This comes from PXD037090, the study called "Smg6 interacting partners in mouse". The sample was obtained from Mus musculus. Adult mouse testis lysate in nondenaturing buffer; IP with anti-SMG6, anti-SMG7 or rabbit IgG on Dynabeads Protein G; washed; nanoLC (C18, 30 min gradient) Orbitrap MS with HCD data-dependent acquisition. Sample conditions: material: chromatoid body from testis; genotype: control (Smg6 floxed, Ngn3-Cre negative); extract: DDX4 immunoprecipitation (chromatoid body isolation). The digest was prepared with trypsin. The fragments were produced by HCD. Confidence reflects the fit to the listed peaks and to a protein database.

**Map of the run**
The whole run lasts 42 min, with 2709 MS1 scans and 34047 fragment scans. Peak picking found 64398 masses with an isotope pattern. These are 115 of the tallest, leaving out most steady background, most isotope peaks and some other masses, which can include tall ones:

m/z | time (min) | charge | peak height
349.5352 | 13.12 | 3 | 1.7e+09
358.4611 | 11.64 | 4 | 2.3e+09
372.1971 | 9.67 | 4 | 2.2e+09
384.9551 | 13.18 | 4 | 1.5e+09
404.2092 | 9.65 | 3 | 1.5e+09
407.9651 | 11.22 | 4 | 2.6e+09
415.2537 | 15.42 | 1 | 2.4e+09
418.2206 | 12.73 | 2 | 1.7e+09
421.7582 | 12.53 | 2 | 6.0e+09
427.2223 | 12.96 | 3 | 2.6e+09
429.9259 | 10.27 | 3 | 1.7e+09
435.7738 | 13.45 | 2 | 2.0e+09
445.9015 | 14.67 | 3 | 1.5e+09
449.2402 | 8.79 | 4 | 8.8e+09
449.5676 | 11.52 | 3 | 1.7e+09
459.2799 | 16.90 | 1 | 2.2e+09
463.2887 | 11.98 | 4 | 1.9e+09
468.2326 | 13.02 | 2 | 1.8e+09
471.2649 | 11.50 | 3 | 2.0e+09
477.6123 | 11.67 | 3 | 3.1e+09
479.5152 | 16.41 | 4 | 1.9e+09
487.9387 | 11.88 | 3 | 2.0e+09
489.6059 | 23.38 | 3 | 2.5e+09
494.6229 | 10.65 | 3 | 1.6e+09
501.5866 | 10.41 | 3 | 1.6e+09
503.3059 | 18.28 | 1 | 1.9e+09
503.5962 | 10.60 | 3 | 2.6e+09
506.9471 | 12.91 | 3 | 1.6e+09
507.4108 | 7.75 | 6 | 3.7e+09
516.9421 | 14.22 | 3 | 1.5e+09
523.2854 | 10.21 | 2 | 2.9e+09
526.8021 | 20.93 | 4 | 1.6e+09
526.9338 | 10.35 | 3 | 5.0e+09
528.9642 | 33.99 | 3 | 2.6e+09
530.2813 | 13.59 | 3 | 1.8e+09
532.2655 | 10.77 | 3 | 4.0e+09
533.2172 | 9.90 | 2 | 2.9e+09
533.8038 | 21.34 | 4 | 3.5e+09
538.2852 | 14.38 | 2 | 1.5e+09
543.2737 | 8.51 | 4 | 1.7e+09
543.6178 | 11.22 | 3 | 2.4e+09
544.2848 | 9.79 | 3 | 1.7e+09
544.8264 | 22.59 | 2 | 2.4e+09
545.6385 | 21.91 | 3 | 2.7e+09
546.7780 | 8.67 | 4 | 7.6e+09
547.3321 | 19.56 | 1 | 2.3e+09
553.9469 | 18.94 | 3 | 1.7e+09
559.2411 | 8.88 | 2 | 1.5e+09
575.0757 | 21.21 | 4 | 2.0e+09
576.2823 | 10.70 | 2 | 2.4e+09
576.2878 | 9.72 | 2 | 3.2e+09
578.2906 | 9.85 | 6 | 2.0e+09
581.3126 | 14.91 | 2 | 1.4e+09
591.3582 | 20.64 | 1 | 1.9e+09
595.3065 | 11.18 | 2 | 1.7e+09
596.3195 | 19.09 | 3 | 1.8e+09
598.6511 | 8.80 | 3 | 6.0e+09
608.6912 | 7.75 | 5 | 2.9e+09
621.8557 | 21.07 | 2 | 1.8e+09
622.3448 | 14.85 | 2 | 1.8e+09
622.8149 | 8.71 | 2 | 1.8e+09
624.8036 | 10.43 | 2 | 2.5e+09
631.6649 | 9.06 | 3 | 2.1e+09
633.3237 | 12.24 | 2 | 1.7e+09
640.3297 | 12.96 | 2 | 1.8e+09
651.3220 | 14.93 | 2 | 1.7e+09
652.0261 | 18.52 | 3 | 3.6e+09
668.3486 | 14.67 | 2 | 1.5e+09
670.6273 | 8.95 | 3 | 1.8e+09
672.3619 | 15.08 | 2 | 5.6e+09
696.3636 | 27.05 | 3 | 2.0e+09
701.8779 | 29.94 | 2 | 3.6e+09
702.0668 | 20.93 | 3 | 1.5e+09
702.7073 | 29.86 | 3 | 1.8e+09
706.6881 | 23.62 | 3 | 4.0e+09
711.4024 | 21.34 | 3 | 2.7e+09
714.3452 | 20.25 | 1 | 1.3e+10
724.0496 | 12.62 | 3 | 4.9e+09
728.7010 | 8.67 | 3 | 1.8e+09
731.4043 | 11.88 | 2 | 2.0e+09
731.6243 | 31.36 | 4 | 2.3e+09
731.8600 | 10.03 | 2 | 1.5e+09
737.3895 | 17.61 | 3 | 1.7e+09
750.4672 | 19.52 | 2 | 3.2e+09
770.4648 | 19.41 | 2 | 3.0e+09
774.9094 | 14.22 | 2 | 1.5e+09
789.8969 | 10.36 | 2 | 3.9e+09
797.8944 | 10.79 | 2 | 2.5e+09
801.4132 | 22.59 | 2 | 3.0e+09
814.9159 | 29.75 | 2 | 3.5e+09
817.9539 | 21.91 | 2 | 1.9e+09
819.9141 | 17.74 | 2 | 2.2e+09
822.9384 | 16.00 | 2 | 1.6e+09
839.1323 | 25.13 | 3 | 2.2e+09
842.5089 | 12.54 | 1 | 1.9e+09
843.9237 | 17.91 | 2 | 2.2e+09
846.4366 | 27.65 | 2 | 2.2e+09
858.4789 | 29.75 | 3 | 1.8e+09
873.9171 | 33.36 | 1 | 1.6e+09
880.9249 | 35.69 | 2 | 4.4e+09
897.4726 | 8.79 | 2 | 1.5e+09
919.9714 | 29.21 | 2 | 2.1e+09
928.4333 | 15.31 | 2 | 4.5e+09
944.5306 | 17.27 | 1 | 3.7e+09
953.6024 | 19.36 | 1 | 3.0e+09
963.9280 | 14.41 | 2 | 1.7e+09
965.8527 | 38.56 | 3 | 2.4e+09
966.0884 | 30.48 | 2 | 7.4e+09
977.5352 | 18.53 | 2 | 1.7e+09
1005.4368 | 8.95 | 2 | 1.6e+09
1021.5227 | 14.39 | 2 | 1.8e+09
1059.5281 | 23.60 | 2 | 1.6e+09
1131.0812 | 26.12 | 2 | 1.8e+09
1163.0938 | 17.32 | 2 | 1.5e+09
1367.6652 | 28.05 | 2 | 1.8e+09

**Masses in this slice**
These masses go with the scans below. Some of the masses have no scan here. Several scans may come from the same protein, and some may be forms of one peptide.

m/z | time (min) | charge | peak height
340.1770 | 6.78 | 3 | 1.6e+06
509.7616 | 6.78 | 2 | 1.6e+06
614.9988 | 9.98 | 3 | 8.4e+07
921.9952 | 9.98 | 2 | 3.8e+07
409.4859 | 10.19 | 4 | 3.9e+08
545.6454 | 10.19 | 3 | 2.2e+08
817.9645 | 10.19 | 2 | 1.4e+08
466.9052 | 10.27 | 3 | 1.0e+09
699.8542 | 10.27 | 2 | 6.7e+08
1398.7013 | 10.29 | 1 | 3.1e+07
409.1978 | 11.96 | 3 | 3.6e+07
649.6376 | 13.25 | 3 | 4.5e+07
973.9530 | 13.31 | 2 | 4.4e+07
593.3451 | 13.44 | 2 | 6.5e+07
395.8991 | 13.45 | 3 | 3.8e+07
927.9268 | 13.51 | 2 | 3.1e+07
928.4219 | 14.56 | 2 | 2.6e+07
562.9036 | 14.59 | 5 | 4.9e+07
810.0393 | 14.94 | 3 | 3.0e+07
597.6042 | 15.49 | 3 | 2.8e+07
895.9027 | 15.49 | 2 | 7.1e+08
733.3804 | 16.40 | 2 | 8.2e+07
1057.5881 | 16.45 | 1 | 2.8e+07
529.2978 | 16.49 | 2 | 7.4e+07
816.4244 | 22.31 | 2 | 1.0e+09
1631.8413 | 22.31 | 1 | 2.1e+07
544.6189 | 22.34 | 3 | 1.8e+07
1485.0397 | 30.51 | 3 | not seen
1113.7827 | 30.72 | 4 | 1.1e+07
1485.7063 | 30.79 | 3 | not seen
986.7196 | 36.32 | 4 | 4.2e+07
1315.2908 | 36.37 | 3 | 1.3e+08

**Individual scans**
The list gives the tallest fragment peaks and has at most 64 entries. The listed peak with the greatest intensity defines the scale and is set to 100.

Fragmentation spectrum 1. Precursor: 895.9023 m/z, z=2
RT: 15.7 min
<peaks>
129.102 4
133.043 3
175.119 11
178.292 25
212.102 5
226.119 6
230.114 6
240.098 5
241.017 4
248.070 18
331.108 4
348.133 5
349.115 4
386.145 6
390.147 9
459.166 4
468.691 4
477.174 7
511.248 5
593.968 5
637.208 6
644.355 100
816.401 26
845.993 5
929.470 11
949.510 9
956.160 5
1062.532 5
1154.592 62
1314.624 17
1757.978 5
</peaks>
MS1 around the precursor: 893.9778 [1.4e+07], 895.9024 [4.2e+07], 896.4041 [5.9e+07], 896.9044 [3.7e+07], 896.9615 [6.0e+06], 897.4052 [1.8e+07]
Match: SC(cam)TQC(cam)PQIGDPC(cam)IVR - 99%
Source protein: Tudor domain-containing protein 6 (Tdrd6, P61407)
Ion assignments:
y5	644.36
y10	1154.59
y7	816.40
b2	248.07
y11	1314.62
y8	929.47
y1	175.12
b4	477.17
internal QC(cam)P	386.15
internal PQ	226.12
internal TQ	230.11
b5	637.21
internal PQIGD	511.25
internal TQ-H2O	212.10
b3-H2O	331.11
b3	349.12
b4-H2O	459.17
imm. C(cam)	133.04

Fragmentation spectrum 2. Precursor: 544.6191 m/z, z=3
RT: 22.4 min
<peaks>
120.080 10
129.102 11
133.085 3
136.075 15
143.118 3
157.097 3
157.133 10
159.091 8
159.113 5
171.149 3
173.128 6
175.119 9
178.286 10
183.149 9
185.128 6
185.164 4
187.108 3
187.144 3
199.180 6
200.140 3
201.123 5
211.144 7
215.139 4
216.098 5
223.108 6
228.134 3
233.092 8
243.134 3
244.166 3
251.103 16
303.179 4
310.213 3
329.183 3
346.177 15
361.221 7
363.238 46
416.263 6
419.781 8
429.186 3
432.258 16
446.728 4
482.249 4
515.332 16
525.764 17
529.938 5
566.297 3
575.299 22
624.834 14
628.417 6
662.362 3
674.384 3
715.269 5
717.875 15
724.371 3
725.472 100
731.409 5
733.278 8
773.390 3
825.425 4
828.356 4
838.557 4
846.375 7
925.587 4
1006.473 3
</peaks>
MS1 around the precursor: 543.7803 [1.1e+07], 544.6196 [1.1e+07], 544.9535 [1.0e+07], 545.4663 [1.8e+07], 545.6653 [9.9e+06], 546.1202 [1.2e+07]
Match: ALITNIC(cam)DGELASVR - 90%
Source protein: Tudor domain-containing protein 6 (Tdrd6, P61407)
Ion assignments:
y4	432.26
a2	157.13
y1	175.12
y3	361.22
b2	185.13
y7	731.41
y9	1006.47
y6-NH3++	329.18
y13++	724.37
y6	674.38
Probable second peptide in the scan: YSIPIVLAGR [z=2] - b2 251.10, y3 303.18, y4 416.26, y5 515.33, y6 628.42, y7 725.47, y8 838.56, y9 925.59

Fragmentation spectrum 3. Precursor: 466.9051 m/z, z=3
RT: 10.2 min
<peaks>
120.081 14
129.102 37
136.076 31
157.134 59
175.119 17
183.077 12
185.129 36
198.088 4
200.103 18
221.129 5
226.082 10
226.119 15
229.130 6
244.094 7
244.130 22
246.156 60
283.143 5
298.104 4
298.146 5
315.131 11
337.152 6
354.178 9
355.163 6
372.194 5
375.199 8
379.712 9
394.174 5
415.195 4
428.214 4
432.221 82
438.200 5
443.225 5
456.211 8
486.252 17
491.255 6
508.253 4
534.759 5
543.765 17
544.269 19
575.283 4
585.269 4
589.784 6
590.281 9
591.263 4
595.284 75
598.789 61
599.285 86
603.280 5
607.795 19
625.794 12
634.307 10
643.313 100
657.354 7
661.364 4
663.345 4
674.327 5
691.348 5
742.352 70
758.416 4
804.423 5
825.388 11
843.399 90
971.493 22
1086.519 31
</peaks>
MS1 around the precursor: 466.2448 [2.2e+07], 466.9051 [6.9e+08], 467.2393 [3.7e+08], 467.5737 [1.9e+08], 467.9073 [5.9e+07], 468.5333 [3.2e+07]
Match: IAQDKTFYGEAR - 99%
Source protein: Tudor domain-containing protein 6 (Tdrd6, P61407)
Ion assignments:
y11++	643.31
y7	843.40
y10-NH3++	599.29
y4	432.22
y5	595.28
y6	742.35
y10-H2O++	598.79
y2	246.16
a2	157.13
b2	185.13
imm. Y	136.08
y9	1086.52
y8	971.49
internal DK	244.13
y9++ isotope	544.27
y10++	607.80
internal AQ	200.10
y1	175.12
y9++	543.77
y8++	486.25
imm. F	120.08
y7-H2O	825.39
internal AQD	315.13
y11-H2O++	634.31
y3	375.20
internal QD	244.09
b6	657.35
y2-NH3	229.13
internal AQDK	443.23
y9-H2O++	534.76
y5++	298.15
b7	804.42
y4-NH3	415.20
b4	428.21

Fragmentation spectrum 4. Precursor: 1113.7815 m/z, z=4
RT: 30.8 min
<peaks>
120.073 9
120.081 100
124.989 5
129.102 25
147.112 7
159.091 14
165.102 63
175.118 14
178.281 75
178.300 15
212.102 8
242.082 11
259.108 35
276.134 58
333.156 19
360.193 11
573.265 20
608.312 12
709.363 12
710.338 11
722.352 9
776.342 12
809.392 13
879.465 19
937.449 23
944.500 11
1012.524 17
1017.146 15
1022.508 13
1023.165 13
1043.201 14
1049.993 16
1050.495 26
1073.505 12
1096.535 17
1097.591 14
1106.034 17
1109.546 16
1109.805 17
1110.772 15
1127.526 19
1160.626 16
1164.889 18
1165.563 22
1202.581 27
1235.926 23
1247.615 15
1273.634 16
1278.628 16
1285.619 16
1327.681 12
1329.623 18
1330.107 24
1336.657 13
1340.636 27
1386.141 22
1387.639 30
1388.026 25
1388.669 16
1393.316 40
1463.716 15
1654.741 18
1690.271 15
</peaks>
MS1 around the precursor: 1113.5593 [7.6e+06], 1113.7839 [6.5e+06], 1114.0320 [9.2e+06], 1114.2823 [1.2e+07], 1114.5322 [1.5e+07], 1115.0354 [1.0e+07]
Match: FQGTWEVILADEHGVIAEDMISRFPC(cam)NGNSQAGLTTQTMK - 90%
Source protein: Tudor domain-containing protein 6 (Tdrd6, P61407)
Ion assignments:
imm. F	120.08
b2	276.13
b2-NH3	259.11
y1-H2O	129.10
y8	879.47
b3	333.16
y20++	1106.03
precursor-NH3++++ isotope	1109.81
b29+++	1096.54
precursor-NH3++++	1109.55
y27++	1463.72
imm. W	159.09
y13	1336.66
y6	709.36
y5	608.31
y1	147.11

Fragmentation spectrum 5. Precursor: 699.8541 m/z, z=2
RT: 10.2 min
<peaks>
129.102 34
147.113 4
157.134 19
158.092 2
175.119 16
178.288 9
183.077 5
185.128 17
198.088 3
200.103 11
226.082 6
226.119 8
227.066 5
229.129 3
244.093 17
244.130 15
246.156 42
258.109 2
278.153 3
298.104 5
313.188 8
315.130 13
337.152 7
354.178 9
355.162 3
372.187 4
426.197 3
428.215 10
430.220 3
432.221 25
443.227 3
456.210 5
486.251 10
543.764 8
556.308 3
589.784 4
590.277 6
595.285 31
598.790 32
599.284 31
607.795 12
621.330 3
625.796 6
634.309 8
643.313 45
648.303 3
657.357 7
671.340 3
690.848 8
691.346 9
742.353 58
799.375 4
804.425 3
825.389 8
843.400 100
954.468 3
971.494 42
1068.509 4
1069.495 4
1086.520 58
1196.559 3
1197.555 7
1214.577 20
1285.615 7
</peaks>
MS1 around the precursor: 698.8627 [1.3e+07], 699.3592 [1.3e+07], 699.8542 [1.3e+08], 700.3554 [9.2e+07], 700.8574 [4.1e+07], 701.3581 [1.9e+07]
The same neutral mass as scan 3, in a different charge state and at about the same time. Shared peaks include that scan's y6, y7, y8, y8++, y9, y9++, y10++ and y11++.
Match: IAQDKTFYGEAR - 99%
Source protein: Tudor domain-containing protein 6 (Tdrd6, P61407)
Ion assignments:
y7	843.40
y6	742.35
y9	1086.52
y11++	643.31
y2	246.16
y8	971.49
y10-H2O++	598.79
y10-NH3++	599.28
y5	595.29
y4	432.22
y10	1214.58
a2	157.13
b2	185.13
internal QD	244.09
y1	175.12
internal DK	244.13
internal AQD	315.13
y10++	607.80
internal AQ	200.10
y8++	486.25
b4	428.22
precursor-NH3++	691.35
b3	313.19
y11-H2O++	634.31
precursor-H2O++	690.85
y9++	543.76
y7-H2O	825.39
y11	1285.62
y10-NH3	1197.56
b6	657.36
internal QDK	372.19
y9-NH3	1069.50
y9-H2O	1068.51
internal AQDK	443.23
y2-NH3	229.13
y8-NH3	954.47
y10-H2O	1196.56
b7	804.43
b5	556.31
y1-NH3	158.09
internal GEA	258.11

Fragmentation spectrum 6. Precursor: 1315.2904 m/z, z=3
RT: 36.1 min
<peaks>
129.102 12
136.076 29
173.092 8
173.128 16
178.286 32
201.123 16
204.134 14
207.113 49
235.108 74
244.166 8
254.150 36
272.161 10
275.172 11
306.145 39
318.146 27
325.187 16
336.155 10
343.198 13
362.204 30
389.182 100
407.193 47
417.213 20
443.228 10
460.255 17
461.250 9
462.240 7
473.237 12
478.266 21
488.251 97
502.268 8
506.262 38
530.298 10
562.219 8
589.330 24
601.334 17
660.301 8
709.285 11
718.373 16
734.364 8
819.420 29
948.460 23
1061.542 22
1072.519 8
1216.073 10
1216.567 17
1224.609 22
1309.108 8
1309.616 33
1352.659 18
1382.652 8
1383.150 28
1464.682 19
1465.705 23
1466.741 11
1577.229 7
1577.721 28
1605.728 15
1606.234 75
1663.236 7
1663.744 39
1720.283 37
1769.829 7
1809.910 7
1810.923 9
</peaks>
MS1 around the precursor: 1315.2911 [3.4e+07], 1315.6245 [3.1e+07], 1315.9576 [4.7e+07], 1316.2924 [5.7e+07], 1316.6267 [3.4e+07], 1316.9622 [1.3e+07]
Match: AYATVIDGPEYFWC(cam)QFADSEKLQYLETEVQSAGK - 90%
Source protein: Tudor domain-containing protein 6 (Tdrd6, P61407)
Ion assignments:
b4-H2O	389.18
b5-H2O	488.25
b2	235.11
a2	207.11
b4	407.19
b3	306.15
b5	506.26
internal ATV-H2O	254.15
precursor-NH3+++	1309.62
y4	362.20
imm. Y	136.08
y8	819.42
internal YAT-H2O	318.15
y6	589.33
y9	948.46
y11	1224.61
y10	1061.54
a5	478.27
y12	1352.66
b6-H2O	601.33
y21++ isotope	1216.57
internal TV-CO	173.13
internal TV	201.12
y7	718.37
y27++	1605.73
y2	204.13
y5-NH3	473.24
y1-H2O	129.10
y3	275.17
y21++	1216.07
internal ATV	272.16
internal YAT	336.16
y16 isotope	1810.92
y22++	1309.11
b7	734.36
y23++	1382.65
y4-NH3++	173.09
y16	1809.91
y28++	1663.24
y26++	1577.23

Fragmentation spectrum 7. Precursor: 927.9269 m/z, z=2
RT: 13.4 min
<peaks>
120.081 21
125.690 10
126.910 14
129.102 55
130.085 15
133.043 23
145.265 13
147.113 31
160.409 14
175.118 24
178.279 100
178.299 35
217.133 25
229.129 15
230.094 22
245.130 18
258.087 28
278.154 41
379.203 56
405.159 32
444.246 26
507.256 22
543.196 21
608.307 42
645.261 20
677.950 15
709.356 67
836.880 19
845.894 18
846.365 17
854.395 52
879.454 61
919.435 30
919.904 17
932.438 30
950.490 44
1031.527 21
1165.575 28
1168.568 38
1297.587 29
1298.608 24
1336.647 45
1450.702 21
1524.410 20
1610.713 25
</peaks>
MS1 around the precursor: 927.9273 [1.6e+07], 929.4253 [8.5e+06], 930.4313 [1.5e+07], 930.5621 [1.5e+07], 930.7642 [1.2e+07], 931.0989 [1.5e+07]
Relative to scan 4, this peptide measures about 2597.26 Da lighter. Recurring here: that scan's y1, y5, y6, y8 and y13.
Match: FPC(cam)NGNSQAGLTTQTMK - 99%
Source protein: Tudor domain-containing protein 6 (Tdrd6, P61407)
Ion assignments:
y6	709.36
y8	879.45
y3	379.20
y1-H2O	129.10
y16++	854.40
y13	1336.65
y9	950.49
y5	608.31
y2	278.15
b3	405.16
y1	147.11
y11	1165.58
internal LTTQ	444.25
y15	1610.71
a2	217.13
imm. C(cam)	133.04
y4	507.26
internal PC(cam)NGN	543.20
imm. F	120.08
y14	1450.70
y16-NH3++	845.89
b2	245.13
y1-NH3	130.09

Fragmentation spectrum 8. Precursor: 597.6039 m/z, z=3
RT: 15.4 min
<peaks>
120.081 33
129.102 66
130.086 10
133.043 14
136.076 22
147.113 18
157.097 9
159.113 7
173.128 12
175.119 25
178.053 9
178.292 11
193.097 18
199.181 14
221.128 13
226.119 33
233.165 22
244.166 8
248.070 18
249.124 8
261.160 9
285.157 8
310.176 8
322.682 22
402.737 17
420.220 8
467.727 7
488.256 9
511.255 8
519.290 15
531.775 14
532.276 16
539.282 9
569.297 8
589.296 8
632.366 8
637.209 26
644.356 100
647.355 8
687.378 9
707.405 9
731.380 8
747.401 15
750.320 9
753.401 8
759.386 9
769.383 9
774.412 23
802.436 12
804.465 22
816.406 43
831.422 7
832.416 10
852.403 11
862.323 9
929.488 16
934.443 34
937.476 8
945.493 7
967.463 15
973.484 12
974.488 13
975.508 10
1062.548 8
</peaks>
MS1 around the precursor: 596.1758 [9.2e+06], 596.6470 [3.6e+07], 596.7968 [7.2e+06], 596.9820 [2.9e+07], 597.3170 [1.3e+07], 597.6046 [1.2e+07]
Same neutral mass as scan 1, at another charge and at about the same time. Recurring here: that scan's b2, b5, y1, y5, y7 and y8.
Match: SC(cam)TQC(cam)PQIGDPC(cam)IVR - 99%
Source protein: Tudor domain-containing protein 6 (Tdrd6, P61407)
Ion assignments:
y5	644.36
y7	816.41
b5	637.21
y1	175.12
y5++	322.68
b2	248.07
y8	929.49
imm. C(cam)	133.04
b7	862.32
y6	759.39
internal PQIGD	511.26
y10-NH3++	569.30

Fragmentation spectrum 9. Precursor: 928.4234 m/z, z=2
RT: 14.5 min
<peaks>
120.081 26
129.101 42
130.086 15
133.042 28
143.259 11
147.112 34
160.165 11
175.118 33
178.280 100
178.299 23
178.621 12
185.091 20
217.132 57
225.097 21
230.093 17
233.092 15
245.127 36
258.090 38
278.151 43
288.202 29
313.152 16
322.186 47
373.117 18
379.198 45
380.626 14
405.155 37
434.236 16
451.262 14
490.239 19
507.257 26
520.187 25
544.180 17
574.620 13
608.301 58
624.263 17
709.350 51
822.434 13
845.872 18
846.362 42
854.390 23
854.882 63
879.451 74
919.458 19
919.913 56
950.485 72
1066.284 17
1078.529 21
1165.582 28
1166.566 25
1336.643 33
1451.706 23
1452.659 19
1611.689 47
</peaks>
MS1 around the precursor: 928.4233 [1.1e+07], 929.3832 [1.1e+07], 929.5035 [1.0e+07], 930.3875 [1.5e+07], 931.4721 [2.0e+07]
Compared with scan 7, this peptide measures about 0.99 Da heavier. The peaks in common include that scan's y3, y4, y5, y6, y8, y9, y11 and y13. Moved by the same mass, divided by the ion's charge: that scan's y15 to 1611.69, y16++ to 854.88.
Match: FPC(cam)N(deam)GNSQAGLTTQTMK - 98%
Source protein: Tudor domain-containing protein 6 (Tdrd6, P61407)
Ion assignments:
y8	879.45
y9	950.49
y16++	854.88
y5	608.30
a2	217.13
precursor-NH3++	919.91
y6	709.35
y15	1611.69
y3	379.20
y2	278.15
y1-H2O	129.10
y16-NH3++	846.36
internal PC(cam)	258.09
b3	405.16
b2	245.13
y1	147.11
y13	1336.64
imm. C(cam)	133.04
y11	1165.58
imm. F	120.08
y4	507.26
b4	520.19
y10	1078.53
y4-NH3	490.24
y16-H2O++	845.87
internal PC(cam)N(deam)	373.12
internal PC(cam)-CO	230.09
internal PC(cam)N(deam)GN	544.18
internal TM	233.09
y1-NH3	130.09
y7	822.43

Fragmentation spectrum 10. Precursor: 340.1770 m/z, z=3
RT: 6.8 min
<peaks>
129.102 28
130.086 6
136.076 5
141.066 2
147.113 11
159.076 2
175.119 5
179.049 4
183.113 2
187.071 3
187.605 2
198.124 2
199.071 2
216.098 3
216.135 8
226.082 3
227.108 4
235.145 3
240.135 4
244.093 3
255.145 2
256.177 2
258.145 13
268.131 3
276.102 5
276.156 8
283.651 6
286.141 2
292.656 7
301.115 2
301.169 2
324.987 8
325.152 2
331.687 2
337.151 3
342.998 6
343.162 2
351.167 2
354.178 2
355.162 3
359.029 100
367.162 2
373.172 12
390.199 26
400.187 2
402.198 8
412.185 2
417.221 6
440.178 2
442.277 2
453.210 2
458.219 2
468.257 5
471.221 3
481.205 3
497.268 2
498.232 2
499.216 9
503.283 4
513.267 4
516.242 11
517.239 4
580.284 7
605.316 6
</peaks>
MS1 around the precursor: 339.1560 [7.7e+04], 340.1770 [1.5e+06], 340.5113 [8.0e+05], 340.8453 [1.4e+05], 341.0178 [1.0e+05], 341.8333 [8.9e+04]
Match: SKGENINEK - 99%
Source protein: Tudor domain-containing protein 6 (Tdrd6, P61407)
Ion assignments:
y1-H2O	129.10
y3	390.20
y2-H2O	258.15
y3-NH3	373.17
b5	516.24
y1	147.11
b5-NH3	499.22
y2	276.16
b4	402.20
b2	216.14
y1-NH3	130.09
y4	503.28
internal ENIN	471.22
b2-H2O	198.12
b5-H2O	498.23
b3-H2O	255.15
internal GEN	301.12

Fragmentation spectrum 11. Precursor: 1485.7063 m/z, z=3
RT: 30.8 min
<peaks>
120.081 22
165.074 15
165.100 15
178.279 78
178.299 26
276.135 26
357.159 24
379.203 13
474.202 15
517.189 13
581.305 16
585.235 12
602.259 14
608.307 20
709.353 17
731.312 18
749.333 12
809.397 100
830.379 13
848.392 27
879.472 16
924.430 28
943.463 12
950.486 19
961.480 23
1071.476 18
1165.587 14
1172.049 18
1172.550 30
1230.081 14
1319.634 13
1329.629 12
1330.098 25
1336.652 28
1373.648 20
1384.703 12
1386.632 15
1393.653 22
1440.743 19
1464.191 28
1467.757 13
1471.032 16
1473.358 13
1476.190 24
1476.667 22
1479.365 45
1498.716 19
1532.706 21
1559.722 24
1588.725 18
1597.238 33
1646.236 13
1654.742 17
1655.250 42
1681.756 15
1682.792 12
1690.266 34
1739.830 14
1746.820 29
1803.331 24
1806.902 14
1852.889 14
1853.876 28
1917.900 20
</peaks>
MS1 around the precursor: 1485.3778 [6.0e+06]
Match: FQGTWEVILADEHGVIAEDMISRFPC(cam)N(deam)GNSQAGLTTQTMK with an M+2 precursor - 90%
Source protein: Tudor domain-containing protein 6 (Tdrd6, P61407)
Ion assignments:
precursor-NH3+++	1479.37
y30++ isotope	1655.25
y31++	1690.27
y29++	1597.24
y21++ isotope	1172.55
y32++	1746.82
y27++	1464.19
y13	1336.65
b7	848.39
b2	276.14
y33++	1803.33
b8	961.48
imm. F	120.08
y28++	1532.71
y5	608.31
y9	950.49
b6-H2O	731.31
y29-NH3++	1588.73
y21++	1172.05
y30++	1654.74
y6	709.35
y8	879.47
y31-NH3++	1681.76
y11	1165.59
y34++	1852.89
b7-H2O	830.38
y30-NH3++	1646.24
y13-NH3	1319.63
y3	379.20
b6	749.33
b15	1682.79
b8-H2O	943.46

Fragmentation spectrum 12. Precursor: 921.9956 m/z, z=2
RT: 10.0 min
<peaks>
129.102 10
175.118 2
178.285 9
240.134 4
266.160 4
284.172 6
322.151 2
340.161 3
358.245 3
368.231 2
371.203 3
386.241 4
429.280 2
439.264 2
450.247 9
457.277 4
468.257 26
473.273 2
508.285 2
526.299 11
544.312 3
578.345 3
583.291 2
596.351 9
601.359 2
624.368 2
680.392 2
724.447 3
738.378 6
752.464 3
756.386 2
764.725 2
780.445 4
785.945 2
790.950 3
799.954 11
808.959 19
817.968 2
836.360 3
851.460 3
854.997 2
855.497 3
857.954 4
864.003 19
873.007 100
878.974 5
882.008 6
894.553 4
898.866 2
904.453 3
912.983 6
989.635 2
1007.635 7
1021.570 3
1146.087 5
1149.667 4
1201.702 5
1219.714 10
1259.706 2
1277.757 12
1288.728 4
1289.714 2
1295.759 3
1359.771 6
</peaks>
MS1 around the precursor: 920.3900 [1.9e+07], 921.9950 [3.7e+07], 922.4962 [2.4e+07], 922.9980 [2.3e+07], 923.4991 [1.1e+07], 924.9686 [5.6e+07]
Match: KGSLAS(ph)PDLGLKKPSHK - 95%
Source protein: Tudor domain-containing protein 6 (Tdrd6, P61407)
Ion assignments:
precursor-H3PO4++	873.01
y4	468.26
y16-H3PO4++	808.96
b13-H3PO4	1277.76
b16-H3PO4++	799.95
b6-H3PO4	526.30
y1-H2O	129.10
y11	1219.71
y5	596.35
y4-H2O	450.25
y9	1007.64
b8-H3PO4	738.38
y2	284.17
precursor-H2O++	912.98
y13-H3PO4	1359.77
y11-H2O	1201.70
b12-H3PO4	1149.67
y16++	857.95
y12-H3PO4	1288.73
y8	894.55
b4	386.24
b5	457.28
y2-H2O	266.16
y15-H3PO4++	780.45
b11-H3PO4	1021.57
y3	371.20
a4	358.25
y6	724.45
b8	836.36
b9-H3PO4	851.46
y5-H2O	578.35
a5	429.28
internal PSH	322.15
y13-H3PO4++	680.39
internal PDLGLK	624.37
y9-H2O	989.64
y11-H2O++	601.36
b5-H2O	439.26
b4-H2O	368.23

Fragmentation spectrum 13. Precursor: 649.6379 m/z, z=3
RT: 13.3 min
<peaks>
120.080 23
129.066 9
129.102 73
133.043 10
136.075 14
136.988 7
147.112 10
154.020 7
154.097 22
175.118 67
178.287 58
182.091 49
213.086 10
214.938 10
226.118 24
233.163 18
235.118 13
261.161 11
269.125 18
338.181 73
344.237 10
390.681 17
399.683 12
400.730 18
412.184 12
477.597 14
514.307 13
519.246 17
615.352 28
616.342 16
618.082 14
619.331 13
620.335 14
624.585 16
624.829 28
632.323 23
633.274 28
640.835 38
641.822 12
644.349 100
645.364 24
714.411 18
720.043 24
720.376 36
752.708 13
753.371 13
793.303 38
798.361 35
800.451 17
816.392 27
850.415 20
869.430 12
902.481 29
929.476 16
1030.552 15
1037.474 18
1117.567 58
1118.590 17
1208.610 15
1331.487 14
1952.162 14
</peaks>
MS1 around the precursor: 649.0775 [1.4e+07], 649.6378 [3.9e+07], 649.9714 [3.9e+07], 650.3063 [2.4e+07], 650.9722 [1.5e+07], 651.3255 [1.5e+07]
Against scan 1, the neutral mass is about 156.10 Da heavier. The peaks in common include scan 1's y1, y5, y7 and y8. Moved by the same mass: that scan's b4 to 633.27 (b5 here), b5 to 793.30 (b6 here).
Match: RSC(cam)TQC(cam)PQIGDPC(cam)IVR - 90%
Source protein: Tudor domain-containing protein 6 (Tdrd6, P61407)
Ion assignments:
y5	644.35
y1	175.12
b6	793.30
b5	633.27
y7	816.39
y8	929.48
imm. C(cam)	133.04

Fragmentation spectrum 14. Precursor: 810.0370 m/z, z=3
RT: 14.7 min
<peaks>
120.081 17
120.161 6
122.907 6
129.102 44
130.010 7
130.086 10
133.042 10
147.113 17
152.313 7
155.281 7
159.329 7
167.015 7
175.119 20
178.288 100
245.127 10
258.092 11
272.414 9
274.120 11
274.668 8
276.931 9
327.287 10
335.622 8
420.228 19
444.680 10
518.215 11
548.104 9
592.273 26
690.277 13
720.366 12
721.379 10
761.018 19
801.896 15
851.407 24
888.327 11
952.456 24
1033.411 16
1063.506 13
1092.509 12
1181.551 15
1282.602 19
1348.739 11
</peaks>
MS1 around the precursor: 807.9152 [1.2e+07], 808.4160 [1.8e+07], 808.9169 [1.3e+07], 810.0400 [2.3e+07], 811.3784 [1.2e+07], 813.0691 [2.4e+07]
Compared with scan 7, this peptide measures about 573.25 Da heavier. Shared peaks include scan 7's b2 and y1. Shifted by that mass: scan 7's y2 to 851.41 (y7 here), y3 to 952.46 (y8 here), y5 to 1181.55 (y10 here), y6 to 1282.60 (y11 here).
Match: FPC(cam)NGNSQAGLTTQTMKGDC(cam)LK - 99%
Source protein: Tudor domain-containing protein 6 (Tdrd6, P61407)
Ion assignments:
y1-H2O	129.10
y5	592.27
y7	851.41
y8	952.46
y11	1282.60
y21+++	761.02
y3	420.23
y1	147.11
imm. F	120.08
b10	1033.41
y10	1181.55
b6	690.28
y9-NH3	1063.51
y20++	1092.51
y6	720.37
b8-NH3	888.33
internal C(cam)L	274.12
internal PC(cam)	258.09
y1-NH3	130.09
imm. C(cam)	133.04
b2	245.13

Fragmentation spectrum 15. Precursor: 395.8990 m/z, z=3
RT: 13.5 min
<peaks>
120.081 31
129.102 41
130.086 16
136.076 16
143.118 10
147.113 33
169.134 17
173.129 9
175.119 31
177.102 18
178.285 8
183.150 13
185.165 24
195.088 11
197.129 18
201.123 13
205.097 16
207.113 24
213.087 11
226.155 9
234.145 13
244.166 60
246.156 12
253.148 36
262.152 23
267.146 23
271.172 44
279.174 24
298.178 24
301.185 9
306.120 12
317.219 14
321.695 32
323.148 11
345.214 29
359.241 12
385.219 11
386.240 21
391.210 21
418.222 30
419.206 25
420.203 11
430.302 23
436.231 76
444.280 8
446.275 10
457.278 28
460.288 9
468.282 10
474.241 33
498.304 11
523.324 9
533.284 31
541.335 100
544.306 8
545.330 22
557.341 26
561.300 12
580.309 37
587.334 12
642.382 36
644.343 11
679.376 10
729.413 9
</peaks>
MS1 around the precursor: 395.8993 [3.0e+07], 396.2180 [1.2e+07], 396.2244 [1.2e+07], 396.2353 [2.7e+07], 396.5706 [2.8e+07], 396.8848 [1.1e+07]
Match: KGSLASPDLGLK - 99%
Source protein: Tudor domain-containing protein 6 (Tdrd6, P61407)
Ion assignments:
y1-H2O	129.10
y6	642.38
y1	147.11
y6++	321.70
b5	457.28
y4	430.30
y5	545.33
b4	386.24
y1-NH3	130.09
y3	317.22
y7	729.41
b6	544.31

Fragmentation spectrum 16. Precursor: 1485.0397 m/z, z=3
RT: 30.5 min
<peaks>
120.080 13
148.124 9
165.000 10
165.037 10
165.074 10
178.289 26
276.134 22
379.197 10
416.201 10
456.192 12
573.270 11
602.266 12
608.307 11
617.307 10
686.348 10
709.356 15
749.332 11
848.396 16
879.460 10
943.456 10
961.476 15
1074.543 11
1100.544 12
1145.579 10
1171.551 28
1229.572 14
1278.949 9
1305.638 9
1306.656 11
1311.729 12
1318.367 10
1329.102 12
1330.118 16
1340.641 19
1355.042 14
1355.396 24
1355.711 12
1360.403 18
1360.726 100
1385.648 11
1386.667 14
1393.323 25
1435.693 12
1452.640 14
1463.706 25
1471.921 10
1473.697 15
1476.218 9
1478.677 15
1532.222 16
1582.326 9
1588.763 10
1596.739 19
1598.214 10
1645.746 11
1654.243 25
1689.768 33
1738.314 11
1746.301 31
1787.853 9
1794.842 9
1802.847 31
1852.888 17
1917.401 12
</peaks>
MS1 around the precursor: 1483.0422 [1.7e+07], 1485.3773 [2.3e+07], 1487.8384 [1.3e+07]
Match: FQGTWEVILADEHGVIAEDMISRFPC(cam)NGNSQAGLTTQTMK with an M+1 precursor - 90%
Source protein: Tudor domain-containing protein 6 (Tdrd6, P61407)
Ion assignments:
y31++	1689.77
y33++	1802.85
y32++	1746.30
y21++	1171.55
y27++	1463.71
y30++	1654.24
b2	276.13
y29++	1596.74
b7	848.40
y28++	1532.22
precursor-H2O+++	1478.68
y6	709.36
b8	961.48
imm. F	120.08
b5-H2O	602.27
y24++	1329.10
b6	749.33
b9	1074.54
y30-NH3++	1645.75
y25++	1385.65
y5	608.31
b8-H2O	943.46
b10	1145.58
y8	879.46
y3	379.20

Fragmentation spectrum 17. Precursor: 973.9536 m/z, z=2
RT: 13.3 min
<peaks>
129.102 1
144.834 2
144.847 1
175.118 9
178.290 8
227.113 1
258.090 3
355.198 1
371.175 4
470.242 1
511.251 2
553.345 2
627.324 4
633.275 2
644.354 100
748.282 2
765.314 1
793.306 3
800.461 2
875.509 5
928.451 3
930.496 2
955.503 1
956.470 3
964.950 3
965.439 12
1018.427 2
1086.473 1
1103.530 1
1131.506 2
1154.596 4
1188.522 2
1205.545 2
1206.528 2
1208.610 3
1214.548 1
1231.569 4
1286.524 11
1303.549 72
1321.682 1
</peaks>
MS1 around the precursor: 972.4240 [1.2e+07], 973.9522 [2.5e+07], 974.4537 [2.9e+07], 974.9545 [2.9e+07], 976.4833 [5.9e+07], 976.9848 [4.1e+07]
Same neutral mass as scan 13, at another charge and at about the same time. Recurring here: that scan's b5, b6, y1 and y5.
Match: RSC(cam)TQC(cam)PQIGDPC(cam)IVR - 90%
Source protein: Tudor domain-containing protein 6 (Tdrd6, P61407)
Ion assignments:
y5	644.35
b11	1303.55
precursor-NH3++	965.44
b11-NH3	1286.52
y1	175.12
internal PC(cam)I	371.18
y5-NH3	627.32
y10	1154.60
internal C(cam)P	258.09
precursor-H2O++	964.95
b6	793.31
b9	1131.51
internal PQIGD	511.25
b10	1188.52
b5	633.28
a6	765.31
b2-NH3	227.11
internal PC(cam)IV	470.24

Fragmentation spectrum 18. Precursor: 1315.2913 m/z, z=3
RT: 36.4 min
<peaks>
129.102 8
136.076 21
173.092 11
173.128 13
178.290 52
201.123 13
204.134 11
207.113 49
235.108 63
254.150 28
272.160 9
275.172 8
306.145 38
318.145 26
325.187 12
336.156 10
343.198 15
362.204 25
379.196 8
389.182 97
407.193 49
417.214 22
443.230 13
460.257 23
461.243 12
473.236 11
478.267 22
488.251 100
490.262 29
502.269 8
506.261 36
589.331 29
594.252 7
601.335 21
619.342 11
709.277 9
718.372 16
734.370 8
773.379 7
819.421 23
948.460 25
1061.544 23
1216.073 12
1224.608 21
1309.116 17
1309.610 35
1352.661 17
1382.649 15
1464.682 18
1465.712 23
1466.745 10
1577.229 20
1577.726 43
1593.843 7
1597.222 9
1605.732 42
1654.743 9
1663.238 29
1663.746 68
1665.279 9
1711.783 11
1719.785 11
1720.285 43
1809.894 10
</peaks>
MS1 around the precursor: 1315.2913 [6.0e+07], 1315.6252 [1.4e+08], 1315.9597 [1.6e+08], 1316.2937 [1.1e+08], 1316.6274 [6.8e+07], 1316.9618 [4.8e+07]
The same precursor as scan 6 and at about the same time. Shared peaks include scan 6's y11, y12, y21++, y22++, y23++, y26++, y27++ and y28++.
Match: AYATVIDGPEYFWC(cam)QFADSEKLQYLETEVQSAGK - 90%
Source protein: Tudor domain-containing protein 6 (Tdrd6, P61407)
Ion assignments:
b5-H2O	488.25
b4-H2O	389.18
y28++ isotope	1663.75
b2	235.11
b4	407.19
a2	207.11
y29++ isotope	1720.29
y26++ isotope	1577.73
y27++	1605.73
b3	306.15
b5	506.26
precursor-NH3+++	1309.61
y5	490.26
y6	589.33
y28++	1663.24
internal ATV-H2O	254.15
internal YAT-H2O	318.15
y4	362.20
y9	948.46
y8	819.42
y10	1061.54
a5	478.27
b6-H2O	601.34
y11	1224.61
imm. Y	136.08
y26++	1577.23
y12	1352.66
y22++	1309.12
y7	718.37
y23++	1382.65
internal TV	201.12
internal TV-CO	173.13
y21++	1216.07
y29++	1719.79
y2	204.13
y5-NH3	473.24
y4-NH3++	173.09
b6	619.34
internal YAT	336.16
y27-NH3++	1597.22
y28-NH3++	1654.74
internal ATV	272.16
y3	275.17
a4	379.20
y1-H2O	129.10
b7	734.37
y14	1593.84
b8-H2O	773.38

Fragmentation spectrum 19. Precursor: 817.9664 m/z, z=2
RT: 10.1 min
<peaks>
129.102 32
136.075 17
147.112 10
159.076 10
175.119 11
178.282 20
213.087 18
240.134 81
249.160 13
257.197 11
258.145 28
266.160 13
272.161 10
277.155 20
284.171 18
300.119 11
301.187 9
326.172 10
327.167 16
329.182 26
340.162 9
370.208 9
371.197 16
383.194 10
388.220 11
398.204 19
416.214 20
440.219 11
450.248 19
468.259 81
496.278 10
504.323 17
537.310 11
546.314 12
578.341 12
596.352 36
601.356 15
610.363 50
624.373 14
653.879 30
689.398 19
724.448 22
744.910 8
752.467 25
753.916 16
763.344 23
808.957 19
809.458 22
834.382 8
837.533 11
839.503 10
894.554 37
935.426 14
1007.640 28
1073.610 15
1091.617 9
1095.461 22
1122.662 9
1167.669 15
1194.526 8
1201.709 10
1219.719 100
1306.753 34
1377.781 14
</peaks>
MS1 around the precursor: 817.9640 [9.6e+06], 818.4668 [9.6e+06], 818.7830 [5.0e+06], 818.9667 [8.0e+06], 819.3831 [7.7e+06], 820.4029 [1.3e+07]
Against scan 12, the neutral mass is about 208.06 Da lighter. The peaks in common include scan 12's y2, y4, y5, y6, y8, y9 and y11.
Match: GSLASPDLGLKKPSHK - 99%
Source protein: Tudor domain-containing protein 6 (Tdrd6, P61407)
Ion assignments:
y11	1219.72
b3-H2O	240.13
y4	468.26
y11++	610.36
y8	894.55
y5	596.35
y12	1306.75
y1-H2O	129.10
y12++	653.88
y9	1007.64
b3	258.15
b4	329.18
y6	724.45
precursor-NH3++	809.46
b5	416.21
y13++	689.40
y4-H2O	450.25
precursor-H2O++	808.96
b5-H2O	398.20
y2	284.17
internal PD	213.09
y9++	504.32
y11-H2O++	601.36
b12	1167.67
y13	1377.78
internal PDLGLK	624.37
y2-H2O	266.16
y5-H2O	578.34
internal SPD	300.12
internal KK	257.20
a5	388.22
y7	837.53
internal PDLG	383.19
internal PDLGL	496.28
internal AS	159.08
internal PDL	326.17
internal SLA	272.16
y11-H2O	1201.71
y1	147.11
a4	301.19
y10	1122.66
b15++	744.91

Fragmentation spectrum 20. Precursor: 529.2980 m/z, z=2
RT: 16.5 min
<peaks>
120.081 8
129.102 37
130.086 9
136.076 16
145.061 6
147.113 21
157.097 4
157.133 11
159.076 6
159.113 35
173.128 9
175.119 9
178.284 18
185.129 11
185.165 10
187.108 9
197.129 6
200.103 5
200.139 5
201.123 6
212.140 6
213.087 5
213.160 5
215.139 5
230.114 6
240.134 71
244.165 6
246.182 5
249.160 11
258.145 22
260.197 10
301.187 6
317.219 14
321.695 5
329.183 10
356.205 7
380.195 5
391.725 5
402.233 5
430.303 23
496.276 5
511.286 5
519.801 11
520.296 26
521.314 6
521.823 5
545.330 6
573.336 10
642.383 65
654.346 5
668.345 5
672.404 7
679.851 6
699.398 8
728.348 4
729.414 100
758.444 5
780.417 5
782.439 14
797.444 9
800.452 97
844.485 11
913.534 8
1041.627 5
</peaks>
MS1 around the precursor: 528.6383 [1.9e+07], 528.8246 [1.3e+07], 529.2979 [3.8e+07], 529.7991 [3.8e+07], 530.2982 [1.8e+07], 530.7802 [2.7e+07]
Against scan 15, this peptide measures about 128.09 Da lighter. Recurring here: that scan's y1, y3, y4, y5, y6, y6++ and y7. Moved by the same mass: that scan's b4 to 258.15 (b3 here), b5 to 329.18 (b4 here).
Match: GSLASPDLGLK - 99%
Source protein: Tudor domain-containing protein 6 (Tdrd6, P61407)
Ion assignments:
y7	729.41
y8	800.45
b3-H2O	240.13
y6	642.38
y1-H2O	129.10
precursor-H2O++	520.30
y4	430.30
b3	258.15
y1	147.11
y8-H2O	782.44
y3	317.22
internal LA-CO	157.13
internal LA	185.13
y2	260.20
b4	329.18
internal SL-CO	173.13
y1-NH3	130.09
y9	913.53
y7-H2O++	356.21
internal SL	201.12
y5	545.33
b2	145.06
internal AS	159.08
a4	301.19
internal PD	213.09
y6++	321.70
y8-H2O++	391.73
internal PDLGL	496.28

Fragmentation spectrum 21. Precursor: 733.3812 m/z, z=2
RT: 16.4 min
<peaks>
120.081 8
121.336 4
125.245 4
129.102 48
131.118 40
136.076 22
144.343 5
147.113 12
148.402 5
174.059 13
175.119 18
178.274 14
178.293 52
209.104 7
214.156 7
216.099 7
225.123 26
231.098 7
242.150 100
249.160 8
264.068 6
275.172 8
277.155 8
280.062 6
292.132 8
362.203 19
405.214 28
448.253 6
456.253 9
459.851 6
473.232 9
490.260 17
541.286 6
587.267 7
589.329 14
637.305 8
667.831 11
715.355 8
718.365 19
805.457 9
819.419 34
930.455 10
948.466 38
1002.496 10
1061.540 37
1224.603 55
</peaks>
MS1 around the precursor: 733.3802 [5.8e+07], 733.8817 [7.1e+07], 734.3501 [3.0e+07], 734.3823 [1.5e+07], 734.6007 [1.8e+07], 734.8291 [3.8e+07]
Against scan 6, this peptide measures about 2478.10 Da lighter. Recurring here: that scan's y3, y4, y6, y7, y8, y9, y10 and y11.
Match: LQYLETEVQSAGK - 99%
Source protein: Tudor domain-containing protein 6 (Tdrd6, P61407)
Ion assignments:
b2	242.15
y11	1224.60
y1-H2O	129.10
y9	948.47
y10	1061.54
y8	819.42
b3	405.21
b2-NH3	225.12
imm. Y	136.08
y7	718.37
y4	362.20
y5	490.26
y6	589.33
y1	147.11
y12-H2O++	667.83
y9-H2O	930.46
y5-NH3	473.23
y3	275.17
internal YL	277.16
internal YL-CO	249.16
internal QS	216.10
a2	214.16
internal ET	231.10

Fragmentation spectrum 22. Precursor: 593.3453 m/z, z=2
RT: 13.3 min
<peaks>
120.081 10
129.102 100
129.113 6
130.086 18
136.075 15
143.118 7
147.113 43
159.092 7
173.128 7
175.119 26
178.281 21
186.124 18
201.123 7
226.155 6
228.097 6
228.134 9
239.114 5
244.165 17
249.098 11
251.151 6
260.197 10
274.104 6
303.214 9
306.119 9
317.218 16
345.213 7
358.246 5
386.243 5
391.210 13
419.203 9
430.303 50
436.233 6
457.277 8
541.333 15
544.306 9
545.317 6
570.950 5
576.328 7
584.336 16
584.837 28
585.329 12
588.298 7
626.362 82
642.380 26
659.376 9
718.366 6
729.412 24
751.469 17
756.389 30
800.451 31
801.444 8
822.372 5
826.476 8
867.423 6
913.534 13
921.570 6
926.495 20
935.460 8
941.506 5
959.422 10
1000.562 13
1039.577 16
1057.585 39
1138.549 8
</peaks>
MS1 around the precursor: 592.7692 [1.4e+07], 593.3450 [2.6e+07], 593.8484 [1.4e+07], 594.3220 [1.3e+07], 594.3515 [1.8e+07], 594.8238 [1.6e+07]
The same neutral mass as scan 15, at another charge and at about the same time. Recurring here: that scan's b4, b5, b6, y1, y3, y4, y6 and y7.
Match: KGSLASPDLGLK - 99%
Source protein: Tudor domain-containing protein 6 (Tdrd6, P61407)
Ion assignments:
y1-H2O	129.10
y4	430.30
y1	147.11
y11	1057.59
y8	800.45
b8	756.39
precursor-NH3++	584.84
y6	642.38
y7	729.41
b10	926.50
y1-NH3	130.09
b2	186.12
y3	317.22
precursor-H2O++	584.34
b11	1039.58
y9	913.53
y10	1000.56
y2	260.20
b6	544.31
b5	457.28
internal SL-CO	173.13
internal SL	201.12
b4	386.24
a4	358.25

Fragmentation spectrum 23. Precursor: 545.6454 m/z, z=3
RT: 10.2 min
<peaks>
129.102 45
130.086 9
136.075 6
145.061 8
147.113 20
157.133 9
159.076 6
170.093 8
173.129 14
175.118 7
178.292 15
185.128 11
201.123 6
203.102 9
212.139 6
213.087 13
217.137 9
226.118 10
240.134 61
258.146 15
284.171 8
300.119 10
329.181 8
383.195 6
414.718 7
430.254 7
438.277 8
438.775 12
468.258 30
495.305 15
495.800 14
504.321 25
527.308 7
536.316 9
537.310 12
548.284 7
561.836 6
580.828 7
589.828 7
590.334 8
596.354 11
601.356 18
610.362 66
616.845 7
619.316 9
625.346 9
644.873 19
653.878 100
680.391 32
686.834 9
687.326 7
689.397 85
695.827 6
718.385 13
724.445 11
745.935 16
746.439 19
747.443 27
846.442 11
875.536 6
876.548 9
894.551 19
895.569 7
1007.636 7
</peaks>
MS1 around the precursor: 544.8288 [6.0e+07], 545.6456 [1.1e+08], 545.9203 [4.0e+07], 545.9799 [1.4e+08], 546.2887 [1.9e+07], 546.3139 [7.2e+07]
The same neutral mass as scan 19, at another charge and at about the same time. Shared peaks include scan 19's y5, y6, y8, y9, y9++, y11++, y12++ and y13++.
Match: GSLASPDLGLKKPSHK - 99%
Source protein: Tudor domain-containing protein 6 (Tdrd6, P61407)
Ion assignments:
y12++	653.88
y13++	689.40
y11++	610.36
b3-H2O	240.13
y1-H2O	129.10
y13-H2O++	680.39
y4	468.26
y9++	504.32
y1	147.11
y12-H2O++	644.87
y8	894.55
y14++ isotope	746.44
y11-H2O++	601.36
y14++	745.94
b3	258.15
internal SL-CO	173.13
internal PD	213.09
y8-H2O++	438.78
y6	724.45
y5	596.35
internal LA	185.13
internal SPD	300.12
y4-NH3++	226.12
internal LA-CO	157.13
y8-H2O	876.55
y1-NH3	130.09
y2	284.17
b2	145.06
b4	329.18
y9	1007.64
internal SL	201.12
y10++	561.84
internal AS	159.08
internal PDLG	383.20

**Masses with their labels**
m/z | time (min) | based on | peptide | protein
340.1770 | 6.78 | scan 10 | SKGENINEK | Tdrd6
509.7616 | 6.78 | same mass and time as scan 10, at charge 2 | SKGENINEK | Tdrd6
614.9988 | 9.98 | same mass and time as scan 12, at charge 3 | KGSLAS(ph)PDLGLKKPSHK | Tdrd6
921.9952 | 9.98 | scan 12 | KGSLAS(ph)PDLGLKKPSHK | Tdrd6
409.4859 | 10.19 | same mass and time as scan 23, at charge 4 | GSLASPDLGLKKPSHK | Tdrd6
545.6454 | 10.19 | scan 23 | GSLASPDLGLKKPSHK | Tdrd6
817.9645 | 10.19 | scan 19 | GSLASPDLGLKKPSHK | Tdrd6
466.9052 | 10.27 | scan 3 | IAQDKTFYGEAR | Tdrd6
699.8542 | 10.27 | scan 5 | IAQDKTFYGEAR | Tdrd6
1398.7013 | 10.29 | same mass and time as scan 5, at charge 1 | IAQDKTFYGEAR | Tdrd6
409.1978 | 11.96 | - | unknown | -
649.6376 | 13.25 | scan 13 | RSC(cam)TQC(cam)PQIGDPC(cam)IVR | Tdrd6
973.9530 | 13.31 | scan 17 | RSC(cam)TQC(cam)PQIGDPC(cam)IVR | Tdrd6
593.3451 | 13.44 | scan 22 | KGSLASPDLGLK | Tdrd6
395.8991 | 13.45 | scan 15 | KGSLASPDLGLK | Tdrd6
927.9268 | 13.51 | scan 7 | FPC(cam)NGNSQAGLTTQTMK | Tdrd6
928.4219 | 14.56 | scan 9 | FPC(cam)N(deam)GNSQAGLTTQTMK | Tdrd6
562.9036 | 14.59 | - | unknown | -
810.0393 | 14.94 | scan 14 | FPC(cam)NGNSQAGLTTQTMKGDC(cam)LK | Tdrd6
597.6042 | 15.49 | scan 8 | SC(cam)TQC(cam)PQIGDPC(cam)IVR | Tdrd6
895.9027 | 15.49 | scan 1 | SC(cam)TQC(cam)PQIGDPC(cam)IVR | Tdrd6
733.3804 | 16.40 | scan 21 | LQYLETEVQSAGK | Tdrd6
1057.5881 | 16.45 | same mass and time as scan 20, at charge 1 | GSLASPDLGLK | Tdrd6
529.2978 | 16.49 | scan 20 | GSLASPDLGLK | Tdrd6
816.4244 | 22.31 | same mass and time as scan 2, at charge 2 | ALITNIC(cam)DGELASVR | Tdrd6
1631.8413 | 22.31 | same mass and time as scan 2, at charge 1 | ALITNIC(cam)DGELASVR | Tdrd6
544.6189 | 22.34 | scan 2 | ALITNIC(cam)DGELASVR | Tdrd6
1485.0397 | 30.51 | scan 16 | FQGTWEVILADEHGVIAEDMISRFPC(cam)NGNSQAGLTTQTMK with an M+1 precursor | Tdrd6
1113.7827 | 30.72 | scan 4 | FQGTWEVILADEHGVIAEDMISRFPC(cam)NGNSQAGLTTQTMK | Tdrd6
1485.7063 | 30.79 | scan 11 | FQGTWEVILADEHGVIAEDMISRFPC(cam)N(deam)GNSQAGLTTQTMK with an M+2 precursor | Tdrd6
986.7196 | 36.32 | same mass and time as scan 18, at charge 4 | AYATVIDGPEYFWC(cam)QFADSEKLQYLETEVQSAGK | Tdrd6
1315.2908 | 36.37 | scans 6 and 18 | AYATVIDGPEYFWC(cam)QFADSEKLQYLETEVQSAGK | Tdrd6

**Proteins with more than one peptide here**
- Scans 1, 2, 3, 4, 5, 6, 7, 8, 9, 10, 11, 12, 13, 14, 15, 16, 17, 18, 19, 20, 21, 22 and 23: 14 peptides of Tudor domain-containing protein 6 (Tdrd6, P61407). These scans cover residues 1457-1501, 1526-1559, 1565-1580, 1590-1604, 1689-1697 and 1721-1749 of its 2134 residues.